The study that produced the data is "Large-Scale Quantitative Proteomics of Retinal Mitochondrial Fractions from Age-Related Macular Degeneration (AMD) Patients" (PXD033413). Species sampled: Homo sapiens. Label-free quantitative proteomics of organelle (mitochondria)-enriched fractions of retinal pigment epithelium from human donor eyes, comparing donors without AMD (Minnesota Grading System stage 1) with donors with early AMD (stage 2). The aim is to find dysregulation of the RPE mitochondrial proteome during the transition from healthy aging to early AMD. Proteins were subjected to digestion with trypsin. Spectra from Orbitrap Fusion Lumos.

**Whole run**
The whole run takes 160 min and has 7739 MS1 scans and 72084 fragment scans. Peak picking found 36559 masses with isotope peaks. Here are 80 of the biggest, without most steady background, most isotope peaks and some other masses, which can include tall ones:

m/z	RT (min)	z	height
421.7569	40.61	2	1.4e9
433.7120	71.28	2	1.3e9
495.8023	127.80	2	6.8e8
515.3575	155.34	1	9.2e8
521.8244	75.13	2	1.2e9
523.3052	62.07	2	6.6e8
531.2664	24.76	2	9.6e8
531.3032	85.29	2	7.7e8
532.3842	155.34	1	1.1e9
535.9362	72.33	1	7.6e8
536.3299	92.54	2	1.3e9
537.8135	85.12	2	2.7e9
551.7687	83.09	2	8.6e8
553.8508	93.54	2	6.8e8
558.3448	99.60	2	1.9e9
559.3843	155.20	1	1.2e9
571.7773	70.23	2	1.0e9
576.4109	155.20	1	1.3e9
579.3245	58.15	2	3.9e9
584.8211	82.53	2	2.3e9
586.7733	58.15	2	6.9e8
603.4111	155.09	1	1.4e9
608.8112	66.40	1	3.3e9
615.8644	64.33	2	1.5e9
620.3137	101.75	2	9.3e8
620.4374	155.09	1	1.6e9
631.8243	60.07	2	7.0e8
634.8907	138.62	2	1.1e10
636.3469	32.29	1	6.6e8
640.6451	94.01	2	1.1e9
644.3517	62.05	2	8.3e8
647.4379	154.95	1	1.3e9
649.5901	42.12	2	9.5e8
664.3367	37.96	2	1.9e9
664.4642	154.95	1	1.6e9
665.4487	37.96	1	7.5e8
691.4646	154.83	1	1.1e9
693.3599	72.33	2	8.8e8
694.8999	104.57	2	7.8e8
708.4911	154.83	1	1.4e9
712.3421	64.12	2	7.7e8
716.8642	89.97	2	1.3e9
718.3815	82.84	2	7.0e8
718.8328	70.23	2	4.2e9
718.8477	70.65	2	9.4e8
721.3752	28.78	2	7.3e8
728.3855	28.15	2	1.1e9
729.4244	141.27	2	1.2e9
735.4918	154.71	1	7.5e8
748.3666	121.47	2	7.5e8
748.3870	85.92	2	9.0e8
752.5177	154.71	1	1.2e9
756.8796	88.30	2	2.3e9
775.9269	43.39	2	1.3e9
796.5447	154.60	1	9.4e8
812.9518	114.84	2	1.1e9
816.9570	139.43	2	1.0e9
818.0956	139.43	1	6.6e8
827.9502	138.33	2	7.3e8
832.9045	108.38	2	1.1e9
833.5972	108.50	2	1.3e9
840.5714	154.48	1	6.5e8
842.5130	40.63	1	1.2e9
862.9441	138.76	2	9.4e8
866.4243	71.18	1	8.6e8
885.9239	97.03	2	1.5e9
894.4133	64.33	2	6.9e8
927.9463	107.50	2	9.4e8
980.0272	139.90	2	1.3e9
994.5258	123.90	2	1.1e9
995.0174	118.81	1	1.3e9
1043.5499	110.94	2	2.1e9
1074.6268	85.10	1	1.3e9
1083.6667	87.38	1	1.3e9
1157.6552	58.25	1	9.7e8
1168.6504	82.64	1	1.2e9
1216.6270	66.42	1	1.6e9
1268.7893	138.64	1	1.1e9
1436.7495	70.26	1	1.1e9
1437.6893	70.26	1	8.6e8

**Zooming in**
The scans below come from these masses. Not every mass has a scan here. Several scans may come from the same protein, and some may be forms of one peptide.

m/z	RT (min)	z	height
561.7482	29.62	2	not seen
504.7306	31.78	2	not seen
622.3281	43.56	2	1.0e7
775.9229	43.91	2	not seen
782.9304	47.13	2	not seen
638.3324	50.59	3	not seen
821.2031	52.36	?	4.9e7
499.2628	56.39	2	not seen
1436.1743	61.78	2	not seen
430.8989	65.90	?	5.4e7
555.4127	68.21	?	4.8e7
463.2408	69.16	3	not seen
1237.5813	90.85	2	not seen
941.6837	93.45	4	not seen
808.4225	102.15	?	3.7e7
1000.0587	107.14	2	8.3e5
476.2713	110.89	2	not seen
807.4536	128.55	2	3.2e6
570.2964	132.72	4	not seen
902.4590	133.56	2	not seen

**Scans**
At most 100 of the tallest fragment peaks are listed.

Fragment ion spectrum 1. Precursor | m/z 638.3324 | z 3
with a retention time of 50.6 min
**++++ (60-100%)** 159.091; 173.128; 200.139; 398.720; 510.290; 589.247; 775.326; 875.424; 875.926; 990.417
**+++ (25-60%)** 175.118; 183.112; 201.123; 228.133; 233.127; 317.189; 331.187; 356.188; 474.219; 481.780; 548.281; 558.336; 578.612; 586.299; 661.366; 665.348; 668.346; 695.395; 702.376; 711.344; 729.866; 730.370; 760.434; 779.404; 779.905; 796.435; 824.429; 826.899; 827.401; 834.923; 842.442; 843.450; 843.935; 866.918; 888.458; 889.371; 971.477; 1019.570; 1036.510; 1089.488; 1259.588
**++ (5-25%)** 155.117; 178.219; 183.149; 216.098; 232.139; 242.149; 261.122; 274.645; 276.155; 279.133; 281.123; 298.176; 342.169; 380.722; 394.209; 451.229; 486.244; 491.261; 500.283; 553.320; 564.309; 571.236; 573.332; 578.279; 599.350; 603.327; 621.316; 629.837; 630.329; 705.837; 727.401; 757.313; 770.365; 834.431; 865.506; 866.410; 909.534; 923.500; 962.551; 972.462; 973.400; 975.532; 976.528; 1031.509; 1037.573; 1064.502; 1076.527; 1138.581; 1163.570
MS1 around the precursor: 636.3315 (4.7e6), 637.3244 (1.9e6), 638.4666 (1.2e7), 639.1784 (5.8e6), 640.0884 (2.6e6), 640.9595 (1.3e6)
Best candidate: NLQVEYEQLKDQHLR (very strong)
Peak identities: 200.139 a2 | 510.290 y8-H2O++ | 398.720 y6++ | 779.905 y12++ M+1 | 834.923 y13-NH3++ | 843.450 y13++ | 1019.570 y8-H2O | 779.404 y12++ | 730.370 y11++ M+1 | 796.435 y6 | 665.348 y10++ | 356.188 b3 | 668.346 y5 | 729.866 y11++ | 228.133 b2 | 175.118 y1 | 834.431 y13-H2O++ | 1037.573 y8 | 553.320 y4 | 909.534 y7
Further peaks fit a co-eluting peptide: LSSTWEGIQAGK (2+), giving 201.123 b2 | 573.332 y6 | 702.376 y7 | 888.458 y8 | 1076.527 y10 | 1163.570 y11

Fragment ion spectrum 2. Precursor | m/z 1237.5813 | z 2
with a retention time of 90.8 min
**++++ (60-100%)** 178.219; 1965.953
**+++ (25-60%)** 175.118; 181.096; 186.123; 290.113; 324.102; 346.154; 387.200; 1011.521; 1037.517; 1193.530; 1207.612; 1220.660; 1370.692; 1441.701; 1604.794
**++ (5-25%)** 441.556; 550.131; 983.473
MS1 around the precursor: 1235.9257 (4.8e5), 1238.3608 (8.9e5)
Best candidate: YC[+57.0215]GKPYTYAYGLGLN[-17.0265]HFVPDR (very weak)
Peak identities: 1965.953 y17 | 324.102 b2 | 1441.701 y13 | 1207.612 y11 | 186.123 int GK | 1037.517 y9 | 1370.692 y12 | 175.118 y1 | 1604.794 y14 | 387.200 y3 | 346.154 int C[+57.0215]GK | 983.473 y17++

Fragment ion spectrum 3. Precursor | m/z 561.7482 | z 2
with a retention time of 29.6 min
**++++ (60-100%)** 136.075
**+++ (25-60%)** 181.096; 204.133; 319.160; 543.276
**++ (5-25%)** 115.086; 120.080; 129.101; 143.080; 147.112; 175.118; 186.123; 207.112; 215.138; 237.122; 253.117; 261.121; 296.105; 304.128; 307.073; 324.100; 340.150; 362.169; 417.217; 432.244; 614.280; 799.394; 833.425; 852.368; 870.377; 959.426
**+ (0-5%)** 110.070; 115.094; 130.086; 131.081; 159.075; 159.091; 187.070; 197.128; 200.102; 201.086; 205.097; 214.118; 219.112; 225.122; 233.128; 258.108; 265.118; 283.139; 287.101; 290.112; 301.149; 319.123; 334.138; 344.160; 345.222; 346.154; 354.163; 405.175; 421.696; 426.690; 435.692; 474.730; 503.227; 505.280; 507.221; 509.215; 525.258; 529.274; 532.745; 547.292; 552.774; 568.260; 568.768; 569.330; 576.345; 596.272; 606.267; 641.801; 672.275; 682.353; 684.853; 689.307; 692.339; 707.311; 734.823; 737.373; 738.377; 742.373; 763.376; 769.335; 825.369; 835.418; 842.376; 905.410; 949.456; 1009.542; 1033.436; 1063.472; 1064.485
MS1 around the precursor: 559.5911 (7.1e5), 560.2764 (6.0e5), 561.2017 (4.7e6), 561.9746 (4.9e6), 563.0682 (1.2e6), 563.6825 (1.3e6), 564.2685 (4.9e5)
Best candidate: YC[+57.0215]GKPYTYA (very strong)
Peak identities: 136.075 immonium Y | 799.394 y7 | 870.377 b7 | 614.280 y5 | 324.100 b2 | 253.117 y2 | 959.426 y8 | 362.169 int PYT | 852.368 b7-H2O | 296.105 a2 | 596.272 y5-H2O | 769.335 b6 | 346.154 int C[+57.0215]GK | 344.160 int PYT-H2O | 354.163 y3 | 426.690 b7-H2O++ | 606.267 b5 | 509.215 b4 | 742.373 y6 | 435.692 b7++ | 1033.436 b8

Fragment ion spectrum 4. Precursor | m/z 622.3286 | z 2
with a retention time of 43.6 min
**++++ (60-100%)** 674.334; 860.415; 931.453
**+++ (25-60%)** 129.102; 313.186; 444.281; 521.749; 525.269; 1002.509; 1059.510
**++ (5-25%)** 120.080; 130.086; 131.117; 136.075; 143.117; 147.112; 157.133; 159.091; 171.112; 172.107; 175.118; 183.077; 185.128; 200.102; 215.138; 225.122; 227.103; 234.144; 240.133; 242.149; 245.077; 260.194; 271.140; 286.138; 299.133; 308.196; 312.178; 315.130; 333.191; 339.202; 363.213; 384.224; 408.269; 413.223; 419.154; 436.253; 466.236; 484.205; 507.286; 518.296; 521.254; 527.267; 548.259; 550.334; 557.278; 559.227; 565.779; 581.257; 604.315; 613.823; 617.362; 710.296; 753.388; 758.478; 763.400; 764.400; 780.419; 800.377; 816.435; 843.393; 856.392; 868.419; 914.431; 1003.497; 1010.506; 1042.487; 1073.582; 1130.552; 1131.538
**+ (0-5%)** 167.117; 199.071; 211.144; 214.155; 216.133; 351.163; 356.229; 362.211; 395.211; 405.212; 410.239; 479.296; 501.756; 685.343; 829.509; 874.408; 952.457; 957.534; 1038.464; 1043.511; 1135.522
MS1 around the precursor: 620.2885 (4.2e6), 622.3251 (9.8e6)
Best candidate: LQADKEDPISK (very strong)
Peak identities: 931.453 y8 | 444.281 y4 | 1002.509 y9 | 313.186 b3 | 129.102 y1-H2O | 800.377 b7 | 234.144 y2 | 242.149 b2 | 147.112 y1 | 565.779 y10++ | 1130.552 y10 | 816.435 y7 | 557.278 y10-NH3++ | 466.236 y8++ | 914.431 y8-NH3 | 130.086 y1-NH3 | 1010.506 b9 | 613.823 precursor-NH3++ | 225.122 b2-NH3 | 315.130 int QAD | 501.756 y9++ | 214.155 a2 | 216.133 y2-H2O | 685.343 b6

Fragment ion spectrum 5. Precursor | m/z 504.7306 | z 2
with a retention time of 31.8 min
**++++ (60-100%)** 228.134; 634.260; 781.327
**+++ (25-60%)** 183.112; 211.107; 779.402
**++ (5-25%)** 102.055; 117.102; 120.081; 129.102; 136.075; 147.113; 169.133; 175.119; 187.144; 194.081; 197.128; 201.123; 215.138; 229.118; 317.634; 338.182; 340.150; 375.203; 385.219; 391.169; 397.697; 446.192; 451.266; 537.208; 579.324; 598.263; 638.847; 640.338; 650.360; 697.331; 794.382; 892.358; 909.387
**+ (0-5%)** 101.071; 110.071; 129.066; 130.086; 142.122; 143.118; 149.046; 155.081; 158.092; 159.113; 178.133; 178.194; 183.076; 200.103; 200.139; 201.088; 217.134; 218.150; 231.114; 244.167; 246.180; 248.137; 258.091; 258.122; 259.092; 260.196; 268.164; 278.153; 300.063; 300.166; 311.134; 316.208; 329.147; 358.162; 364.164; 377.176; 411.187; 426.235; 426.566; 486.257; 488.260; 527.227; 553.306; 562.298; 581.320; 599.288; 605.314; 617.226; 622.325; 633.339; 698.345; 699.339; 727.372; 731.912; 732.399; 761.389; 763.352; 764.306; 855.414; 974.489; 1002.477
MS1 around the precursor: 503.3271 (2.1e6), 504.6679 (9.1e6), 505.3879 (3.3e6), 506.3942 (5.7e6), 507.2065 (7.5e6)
Best candidate: VQFPC[+57.0215]SDR (very strong)
Peak identities: 781.327 y6 | 634.260 y5 | 228.134 b2 | 211.107 b2-NH3 | 175.119 y1 | 317.634 y5++ | 391.169 y6++ | 892.358 y7-NH3 | 537.208 y4 | 120.081 immonium F | 375.203 b3 | 446.192 y7-H2O++ | 909.387 y7 | 200.139 a2 | 377.176 y3 | 764.306 y6-NH3 | 258.091 int PC[+57.0215] | 101.071 immonium Q | 158.092 y1-NH3

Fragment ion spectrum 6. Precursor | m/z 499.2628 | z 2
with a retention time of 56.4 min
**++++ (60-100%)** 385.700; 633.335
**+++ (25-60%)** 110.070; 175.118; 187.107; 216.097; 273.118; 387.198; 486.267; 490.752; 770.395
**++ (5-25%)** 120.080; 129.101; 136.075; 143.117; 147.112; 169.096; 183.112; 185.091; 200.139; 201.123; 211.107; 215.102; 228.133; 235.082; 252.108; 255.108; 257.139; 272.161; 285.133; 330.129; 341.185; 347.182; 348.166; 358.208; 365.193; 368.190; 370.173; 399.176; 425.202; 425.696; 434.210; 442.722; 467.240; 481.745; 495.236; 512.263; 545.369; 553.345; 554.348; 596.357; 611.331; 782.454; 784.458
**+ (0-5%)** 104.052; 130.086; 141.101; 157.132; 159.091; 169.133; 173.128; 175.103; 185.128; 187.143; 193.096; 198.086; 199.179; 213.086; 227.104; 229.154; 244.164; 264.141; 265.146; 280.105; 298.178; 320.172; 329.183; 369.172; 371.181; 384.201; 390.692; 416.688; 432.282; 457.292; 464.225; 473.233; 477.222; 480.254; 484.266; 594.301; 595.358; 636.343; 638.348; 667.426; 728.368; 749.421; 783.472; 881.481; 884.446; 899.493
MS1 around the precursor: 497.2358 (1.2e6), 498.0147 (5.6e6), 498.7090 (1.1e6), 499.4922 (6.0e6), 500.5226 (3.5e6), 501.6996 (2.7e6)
Best candidate: LNHFVPDR (very strong)
Peak identities: 633.335 y5 | 385.700 y6++ | 486.267 y4 | 175.118 y1 | 110.070 immonium H | 387.198 y3 | 770.395 y6 | 273.118 y2-NH3 | 490.752 precursor-NH3++ | 365.193 b3 | 348.166 b3-NH3 | 285.133 int HF | 434.210 y7-NH3++ | 442.722 y7++ | 370.173 y3-NH3 | 228.133 b2 | 252.108 int NH | 347.182 b3-H2O | 120.080 immonium F | 495.236 b4-NH3 | 257.139 int HF-CO | 399.176 int NHF | 185.091 int PD-CO | 200.139 a2 | 512.263 b4 | 611.331 b5 | 211.107 b2-NH3 | 384.201 int HFV | 484.266 a4 | 594.301 b5-NH3 | 213.086 int PD | 884.446 y7

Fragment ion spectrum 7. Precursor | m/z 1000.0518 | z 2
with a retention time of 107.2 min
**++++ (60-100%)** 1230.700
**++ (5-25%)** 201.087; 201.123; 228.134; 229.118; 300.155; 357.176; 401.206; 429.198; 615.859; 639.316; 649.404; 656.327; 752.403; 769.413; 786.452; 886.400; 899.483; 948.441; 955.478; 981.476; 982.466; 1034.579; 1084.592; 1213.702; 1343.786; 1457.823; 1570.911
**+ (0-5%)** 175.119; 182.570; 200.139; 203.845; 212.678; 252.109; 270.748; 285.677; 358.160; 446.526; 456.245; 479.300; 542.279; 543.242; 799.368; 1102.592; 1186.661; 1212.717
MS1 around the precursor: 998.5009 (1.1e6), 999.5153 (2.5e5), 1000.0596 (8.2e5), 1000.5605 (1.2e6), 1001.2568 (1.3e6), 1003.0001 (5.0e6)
Best candidate: AEVEINIPVTFHGLFK[+57.0215]K (moderate)
Peak identities: 1230.700 y10 | 429.198 b4 | 1457.823 y12 | 201.087 b2 | 656.327 b6 | 300.155 b3 | 649.404 y5 | 752.403 b14-NH3++ | 1343.786 y11 | 1034.579 y8 | 786.452 y6 | 229.118 int EV | 357.176 int EIN | 769.413 b7 | 228.134 int IN | 201.123 int VT | 615.859 y10++ | 401.206 a4 | 1570.911 y13 | 542.279 b5 | 479.300 y3 | 456.245 int VEIN | 358.160 int EVE | 200.139 int IN-CO

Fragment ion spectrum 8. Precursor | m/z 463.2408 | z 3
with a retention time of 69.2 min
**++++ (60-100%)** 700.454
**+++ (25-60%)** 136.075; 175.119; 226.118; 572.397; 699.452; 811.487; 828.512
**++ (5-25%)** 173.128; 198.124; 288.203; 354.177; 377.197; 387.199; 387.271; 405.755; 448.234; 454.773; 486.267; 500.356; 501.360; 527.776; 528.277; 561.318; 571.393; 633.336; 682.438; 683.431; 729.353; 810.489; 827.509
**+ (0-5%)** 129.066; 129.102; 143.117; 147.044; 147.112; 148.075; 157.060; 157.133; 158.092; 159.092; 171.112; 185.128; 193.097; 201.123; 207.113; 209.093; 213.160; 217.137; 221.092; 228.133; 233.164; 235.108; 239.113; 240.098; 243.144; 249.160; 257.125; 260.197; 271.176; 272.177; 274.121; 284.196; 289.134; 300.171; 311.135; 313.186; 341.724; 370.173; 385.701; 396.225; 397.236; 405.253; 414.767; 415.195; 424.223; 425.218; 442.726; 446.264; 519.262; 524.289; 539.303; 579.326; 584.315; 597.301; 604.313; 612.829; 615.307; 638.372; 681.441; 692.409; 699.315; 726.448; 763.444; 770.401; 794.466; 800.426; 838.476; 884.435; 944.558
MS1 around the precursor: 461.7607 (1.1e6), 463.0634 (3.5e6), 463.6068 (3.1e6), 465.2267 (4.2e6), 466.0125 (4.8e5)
Against scan 6, the neutral mass is about 390.19 Da heavier. Shared peaks include scan 6's y1, y3, y4, y5, y6, y6++, y7 and y7++.
Best candidate: YGLGLNHFVPDR (very strong)
Peak identities: 136.075 immonium Y | 175.119 y1 | 633.336 y5 | 387.199 y3 | 486.267 y4 | 528.277 y9++ M+1 | 527.776 y9++ | 770.401 y6 | 612.829 y11++ | 884.435 y7 | 221.092 b2 | 385.701 y6++ | 193.097 a2 | 158.092 y1-NH3 | 519.262 y9-NH3++ | 584.315 y10++ | 370.173 y3-NH3 | 442.726 y7++ | 604.313 y11-NH3++

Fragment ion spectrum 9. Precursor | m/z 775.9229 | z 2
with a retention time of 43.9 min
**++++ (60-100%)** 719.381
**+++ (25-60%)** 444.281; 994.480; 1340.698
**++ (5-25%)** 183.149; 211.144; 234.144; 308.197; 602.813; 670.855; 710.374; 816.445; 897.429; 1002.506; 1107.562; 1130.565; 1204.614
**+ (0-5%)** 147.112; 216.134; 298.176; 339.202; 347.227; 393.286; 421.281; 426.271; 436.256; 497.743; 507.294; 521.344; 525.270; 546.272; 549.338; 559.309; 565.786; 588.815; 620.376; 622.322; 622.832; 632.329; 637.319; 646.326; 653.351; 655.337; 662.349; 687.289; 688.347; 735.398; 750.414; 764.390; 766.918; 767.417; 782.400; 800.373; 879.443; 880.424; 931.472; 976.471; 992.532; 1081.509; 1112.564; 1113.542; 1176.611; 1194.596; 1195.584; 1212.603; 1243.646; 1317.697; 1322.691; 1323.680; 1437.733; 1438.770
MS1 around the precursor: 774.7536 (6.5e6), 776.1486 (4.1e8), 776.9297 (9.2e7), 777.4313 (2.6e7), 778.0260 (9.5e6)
Relative to scan 4, this peptide measures about 307.19 Da heavier. Recurring here: scan 4's y1, y2, y4, y7, y8, y9, y10 and y10++. Moved by the same mass: scan 4's b2 to 549.338 (b5 here), b3 to 620.376 (b6 here), b6 to 992.532 (b9 here), b7 to 1107.562 (b10 here), b9 to 1317.697 (b12 here).
Best candidate: IPPLQADKEDPISK (very strong)
Peak identities: 719.381 y13++ | 1340.698 y12 | 444.281 y4 | 183.149 a2 | 1107.562 b10 | 211.144 b2 | 234.144 y2 | 670.855 y12++ | 1002.506 y9 | 816.445 y7 | 710.374 y13-H2O++ | 308.197 b3 | 602.813 b11++ | 1130.565 y10 | 1204.614 b11 | 931.472 y8 | 622.322 y11++ | 1243.646 y11 | 1113.542 y10-NH3 | 436.256 int PPLQ | 559.309 y5 | 1317.697 b12 | 147.112 y1 | 216.134 y2-H2O | 421.281 b4 | 339.202 int PLQ | 1323.680 y12-NH3 | 549.338 b5 | 1322.691 y12-H2O | 507.294 int PPLQA | 688.347 y6 | 565.786 y10++ | 767.417 precursor-NH3++ | 735.398 b7 | 298.176 int PIS | 1112.564 y10-H2O | 620.376 b6 | 393.286 a4 | 766.918 precursor-H2O++ | 521.344 a5 | 426.271 y4-H2O | 662.349 y12-NH3++ | 992.532 b9 | 347.227 y3

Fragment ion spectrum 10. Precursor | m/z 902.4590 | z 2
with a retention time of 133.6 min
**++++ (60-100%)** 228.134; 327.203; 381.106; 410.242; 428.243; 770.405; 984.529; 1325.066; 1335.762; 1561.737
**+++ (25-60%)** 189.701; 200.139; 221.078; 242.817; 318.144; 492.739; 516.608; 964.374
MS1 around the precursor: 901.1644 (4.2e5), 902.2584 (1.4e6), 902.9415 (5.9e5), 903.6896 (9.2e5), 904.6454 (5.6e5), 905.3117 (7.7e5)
Best candidate: NLVTLPNTTATAILC[+57.0215]SD (strong)
Peak identities: 228.134 b2 | 381.106 y3 | 327.203 b3 | 410.242 b4-H2O | 428.243 b4 | 200.139 a2 | 221.078 y2

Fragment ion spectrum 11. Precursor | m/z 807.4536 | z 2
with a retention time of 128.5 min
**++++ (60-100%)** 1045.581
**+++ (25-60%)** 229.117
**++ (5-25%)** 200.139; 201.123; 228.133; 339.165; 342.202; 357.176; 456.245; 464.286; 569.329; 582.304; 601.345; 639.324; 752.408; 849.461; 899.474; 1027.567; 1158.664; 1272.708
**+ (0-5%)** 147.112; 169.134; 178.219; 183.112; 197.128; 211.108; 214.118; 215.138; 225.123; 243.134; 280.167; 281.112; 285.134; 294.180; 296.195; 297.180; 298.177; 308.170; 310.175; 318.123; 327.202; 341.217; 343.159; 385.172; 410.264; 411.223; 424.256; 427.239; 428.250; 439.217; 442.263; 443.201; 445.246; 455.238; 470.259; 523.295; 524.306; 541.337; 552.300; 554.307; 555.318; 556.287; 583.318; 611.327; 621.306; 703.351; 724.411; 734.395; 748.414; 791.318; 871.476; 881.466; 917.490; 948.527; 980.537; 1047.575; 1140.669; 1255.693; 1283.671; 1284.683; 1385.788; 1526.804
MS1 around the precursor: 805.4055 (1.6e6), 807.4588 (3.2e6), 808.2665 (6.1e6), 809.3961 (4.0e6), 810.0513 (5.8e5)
Best candidate: VEINIPVTFHGLFK (very strong)
Peak identities: 1045.581 y9 | 229.117 b2 | 456.245 b4 | 228.133 int IN | 201.123 a2 | 601.345 y5 | 342.202 b3 | 200.139 int IN-CO | 1272.708 y11 | 357.176 int EIN | 569.329 b5 | 849.461 y7 | 1158.664 y10 | 464.286 y4 | 582.304 int PVTFH | 1027.567 y9-H2O | 339.165 int EIN-H2O | 639.324 int PVTFHG | 523.295 y9++ | 748.414 y6 | 541.337 a5 | 1385.788 y12 | 341.217 int INI | 470.259 int EINI | 948.527 y8 | 197.128 int PV | 428.250 a4 | 439.217 b4-NH3 | 455.238 int FHGL | 445.246 int PVTF | 294.180 y2 | 211.108 b2-H2O | 424.256 int NIPV | 280.167 int PVT-H2O | 443.201 int TFHG | 147.112 y1 | 169.134 int PV-CO | 308.170 int HGL | 225.123 int EI-H2O | 298.177 int PVT | 285.134 int FH | 215.138 int EI-CO | 243.134 int EI | 552.300 b5-NH3

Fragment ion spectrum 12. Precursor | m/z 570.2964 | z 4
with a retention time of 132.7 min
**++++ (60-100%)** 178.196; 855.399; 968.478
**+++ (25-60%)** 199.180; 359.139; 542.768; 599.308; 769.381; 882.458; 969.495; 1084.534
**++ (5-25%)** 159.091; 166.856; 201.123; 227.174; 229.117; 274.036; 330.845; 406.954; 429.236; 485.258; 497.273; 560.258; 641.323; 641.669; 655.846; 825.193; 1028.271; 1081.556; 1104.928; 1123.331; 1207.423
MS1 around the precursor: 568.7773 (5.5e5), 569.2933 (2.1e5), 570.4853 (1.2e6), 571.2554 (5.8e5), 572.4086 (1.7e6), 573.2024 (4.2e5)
Best candidate: N[+0.9840]GWKPVGDLLIDSLQDHIEK (strong)
Peak identities: 855.399 b8 | 968.478 b9 | 969.495 y8 | 542.768 y9++ | 1084.534 y9 | 599.308 y10++ | 769.381 y6 | 199.180 int LL-CO | 359.139 b3 | 882.458 y7 | 201.123 int SL | 229.117 int DL | 159.091 immonium W | 485.258 y8++ | 655.846 y11++ | 641.323 y5 | 1081.556 b10 | 227.174 int LL | 429.236 int LIDS

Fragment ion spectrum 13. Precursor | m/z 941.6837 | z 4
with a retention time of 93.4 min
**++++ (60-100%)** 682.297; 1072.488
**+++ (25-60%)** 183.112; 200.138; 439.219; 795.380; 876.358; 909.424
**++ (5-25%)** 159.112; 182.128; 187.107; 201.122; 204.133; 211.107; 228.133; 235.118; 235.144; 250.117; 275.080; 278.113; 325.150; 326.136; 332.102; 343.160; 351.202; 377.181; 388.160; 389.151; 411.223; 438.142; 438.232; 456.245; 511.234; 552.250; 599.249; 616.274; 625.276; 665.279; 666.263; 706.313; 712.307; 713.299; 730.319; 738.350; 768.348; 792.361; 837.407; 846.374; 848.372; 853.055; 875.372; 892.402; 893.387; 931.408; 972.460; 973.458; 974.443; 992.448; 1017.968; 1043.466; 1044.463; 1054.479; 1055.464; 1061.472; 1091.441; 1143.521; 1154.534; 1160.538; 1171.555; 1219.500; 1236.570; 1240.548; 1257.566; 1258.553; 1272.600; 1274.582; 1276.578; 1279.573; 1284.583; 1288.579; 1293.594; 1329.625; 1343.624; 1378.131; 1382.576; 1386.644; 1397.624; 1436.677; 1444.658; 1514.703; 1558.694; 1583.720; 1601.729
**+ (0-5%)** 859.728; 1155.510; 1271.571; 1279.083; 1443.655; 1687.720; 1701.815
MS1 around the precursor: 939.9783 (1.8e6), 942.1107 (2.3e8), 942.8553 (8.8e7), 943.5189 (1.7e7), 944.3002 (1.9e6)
Best candidate: QVDLC[+57.0215]NYVSVNGATAHPHIENDGTVYNIGNC[+57.0215]FGK (very strong)
Peak identities: 682.297 y6 | 1072.488 y9 | 909.424 y8 | 200.138 a2 | 795.380 y7 | 876.358 b7-NH3 | 183.112 int TV-H2O | 439.219 b4-NH3 | 511.234 y4 | 278.113 int NY | 275.080 int C[+57.0215]N | 351.202 y3 | 730.319 b6 | 1171.555 y10 | 1329.625 y12 | 893.387 b7 | 875.372 b7-H2O | 625.276 y5 | 228.133 b2 | 438.142 int C[+57.0215]NY | 326.136 b3-NH3 | 1386.644 y26++ | 892.402 y8-NH3 | 1061.472 b9-H2O | 343.160 b3 | 1293.594 y24++ | 456.245 b4 | 1055.464 y9-NH3 | 204.133 y2 | 712.307 b6-H2O | 325.150 b3-H2O | 974.443 b8-H2O | 713.299 b6-NH3 | 377.181 int NYV | 1236.570 y23++ | 250.117 int NY-CO | 235.118 int HP | 332.102 int GNC[+57.0215] | 211.107 b2-NH3 | 706.313 int PHIEND | 599.249 b5-NH3 | 1272.600 y11 | 1378.131 y26-NH3++ | 973.458 b18-H2O++ | 1444.658 y13 | 1017.968 y18++ | 616.274 b5 | 1274.582 b11-H2O | 201.122 int TV | 1288.579 b24-NH3++ | 389.151 int DLC[+57.0215] | 187.107 y2-NH3 | 1284.583 y24-H2O++ | 992.448 b8 | 438.232 b4-H2O | 1154.534 y10-NH3 | 1160.538 b21++ | 1558.694 y14

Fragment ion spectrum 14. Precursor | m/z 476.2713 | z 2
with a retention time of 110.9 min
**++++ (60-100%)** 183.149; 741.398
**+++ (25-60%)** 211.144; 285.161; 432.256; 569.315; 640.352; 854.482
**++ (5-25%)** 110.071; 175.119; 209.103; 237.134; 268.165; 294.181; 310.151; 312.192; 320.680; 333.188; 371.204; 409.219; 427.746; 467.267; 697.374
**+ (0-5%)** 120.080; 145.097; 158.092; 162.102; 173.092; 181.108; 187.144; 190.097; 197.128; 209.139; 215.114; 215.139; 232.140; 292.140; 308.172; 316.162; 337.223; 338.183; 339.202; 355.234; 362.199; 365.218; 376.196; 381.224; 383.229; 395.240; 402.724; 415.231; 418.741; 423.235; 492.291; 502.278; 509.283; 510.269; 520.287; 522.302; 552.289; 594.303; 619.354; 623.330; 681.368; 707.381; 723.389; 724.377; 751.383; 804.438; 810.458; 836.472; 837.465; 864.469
Best candidate: PLTAHVTGR (very strong)
Peak identities: 741.398 y7 | 183.149 a2 | 569.315 y5 | 640.352 y6 | 432.256 y4 | 854.482 y8 | 211.144 b2 | 285.161 y5++ | 333.188 y3 | 371.204 y7++ | 312.192 b3 | 427.746 y8++ | 310.151 int TAH | 467.267 precursor-H2O++ | 110.071 immonium H | 320.680 y6++ | 237.134 int HV | 294.181 b3-H2O | 175.119 y1 | 409.219 int TAHV | 209.103 int AH | 724.377 y7-NH3 | 209.139 int HV-CO | 232.140 y2 | 362.199 y7-H2O++ | 520.287 b5 | 552.289 y5-NH3 | 365.218 b4-H2O | 492.291 a5 | 723.389 y7-H2O | 836.472 y8-H2O | 308.172 int AHV | 418.741 y8-H2O++ | 383.229 b4 | 215.139 int LT | 837.465 y8-NH3 | 423.235 int LTAH | 145.097 int TA-CO | 316.162 y3-NH3 | 292.140 int TAH-H2O | 623.330 y6-NH3 | 197.128 int LT-H2O | 415.231 y4-NH3 | 619.354 b6 | 158.092 y1-NH3 | 215.114 y2-NH3 | 187.144 int LT-CO | 355.234 a4 | 181.108 int AH-CO | 173.092 int TA | 502.278 b5-H2O | 338.183 int HVT

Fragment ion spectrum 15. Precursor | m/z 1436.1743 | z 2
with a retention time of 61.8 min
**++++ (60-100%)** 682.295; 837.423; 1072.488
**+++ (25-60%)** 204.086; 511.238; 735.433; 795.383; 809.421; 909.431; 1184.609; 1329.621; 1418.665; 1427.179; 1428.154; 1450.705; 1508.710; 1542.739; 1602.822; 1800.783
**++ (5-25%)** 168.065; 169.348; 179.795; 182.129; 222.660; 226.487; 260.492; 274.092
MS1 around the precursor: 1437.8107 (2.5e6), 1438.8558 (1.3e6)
Against scan 13, the neutral mass is about 892.37 Da lighter. Shared peaks include scan 13's y4, y6, y7, y8, y9 and y12.
Best candidate: VSVNGATAHPHIENDGTVYNIGNC[+57.0215]FGK (strong)
Peak identities: 837.423 b9 | 682.295 y6 | 1072.488 y9 | 1542.739 b15 | 1427.179 precursor-H2O++ | 1329.621 y12 | 511.238 y4 | 909.431 y8 | 1184.609 b12 | 795.383 y7

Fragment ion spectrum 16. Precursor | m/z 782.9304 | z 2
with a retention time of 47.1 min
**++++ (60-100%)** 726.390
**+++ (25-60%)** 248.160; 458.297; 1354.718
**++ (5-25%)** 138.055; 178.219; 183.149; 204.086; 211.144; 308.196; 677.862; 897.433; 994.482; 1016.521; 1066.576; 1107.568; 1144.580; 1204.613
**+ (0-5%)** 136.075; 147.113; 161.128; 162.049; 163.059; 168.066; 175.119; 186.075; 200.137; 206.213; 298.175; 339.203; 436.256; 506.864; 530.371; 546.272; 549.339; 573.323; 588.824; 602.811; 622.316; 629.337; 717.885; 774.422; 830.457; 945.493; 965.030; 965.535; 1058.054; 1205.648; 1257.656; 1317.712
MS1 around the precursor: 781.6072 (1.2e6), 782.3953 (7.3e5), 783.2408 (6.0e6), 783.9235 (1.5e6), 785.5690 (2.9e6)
Best candidate: unassigned

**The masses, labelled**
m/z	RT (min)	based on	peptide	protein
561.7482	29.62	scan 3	YC[+57.0215]GKPYTYA	RPE65
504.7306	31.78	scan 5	VQFPC[+57.0215]SDR	RPE65
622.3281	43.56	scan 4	LQADKEDPISK	RPE65
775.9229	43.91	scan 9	IPPLQADKEDPISK	RPE65
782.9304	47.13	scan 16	unlabelled	-
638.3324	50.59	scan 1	NLQVEYEQLKDQHLR	UTRN
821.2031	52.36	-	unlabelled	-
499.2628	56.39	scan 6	LNHFVPDR	RPE65
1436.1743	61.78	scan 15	VSVNGATAHPHIENDGTVYNIGNC[+57.0215]FGK	RPE65
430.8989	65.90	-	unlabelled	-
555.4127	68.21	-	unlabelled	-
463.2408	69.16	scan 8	YGLGLNHFVPDR	RPE65
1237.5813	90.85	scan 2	YC[+57.0215]GKPYTYAYGLGLN[-17.0265]HFVPDR (only a guess)	RPE65, if the peptide is right
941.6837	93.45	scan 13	QVDLC[+57.0215]NYVSVNGATAHPHIENDGTVYNIGNC[+57.0215]FGK	RPE65
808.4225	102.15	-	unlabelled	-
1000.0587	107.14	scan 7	AEVEINIPVTFHGLFK[+57.0215]K (uncertain)	RPE65, if the peptide is right
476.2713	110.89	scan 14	PLTAHVTGR	RPE65
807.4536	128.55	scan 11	VEINIPVTFHGLFK	RPE65
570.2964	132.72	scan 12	N[+0.9840]GWKPVGDLLIDSLQDHIEK	UTRN
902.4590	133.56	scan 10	NLVTLPNTTATAILC[+57.0215]SD	RPE65

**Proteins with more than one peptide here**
- Scans 1 and 12: 2 peptides of Utrophin (UTRN, P46939). These scans cover residues 2715-2734 and 3276-3290 of its 3433 residues.
- Scans 3, 4, 5, 6, 8, 9, 10, 11, 13, 14 and 15: 11 peptides of Retinoid isomerohydrolase (RPE65, Q16518). These scans cover residues 25-33, 165-198, 209-222, 227-234, 382-398, 426-446 and 518-531 of its 533 residues. Scans 2 and 7 may belong here too.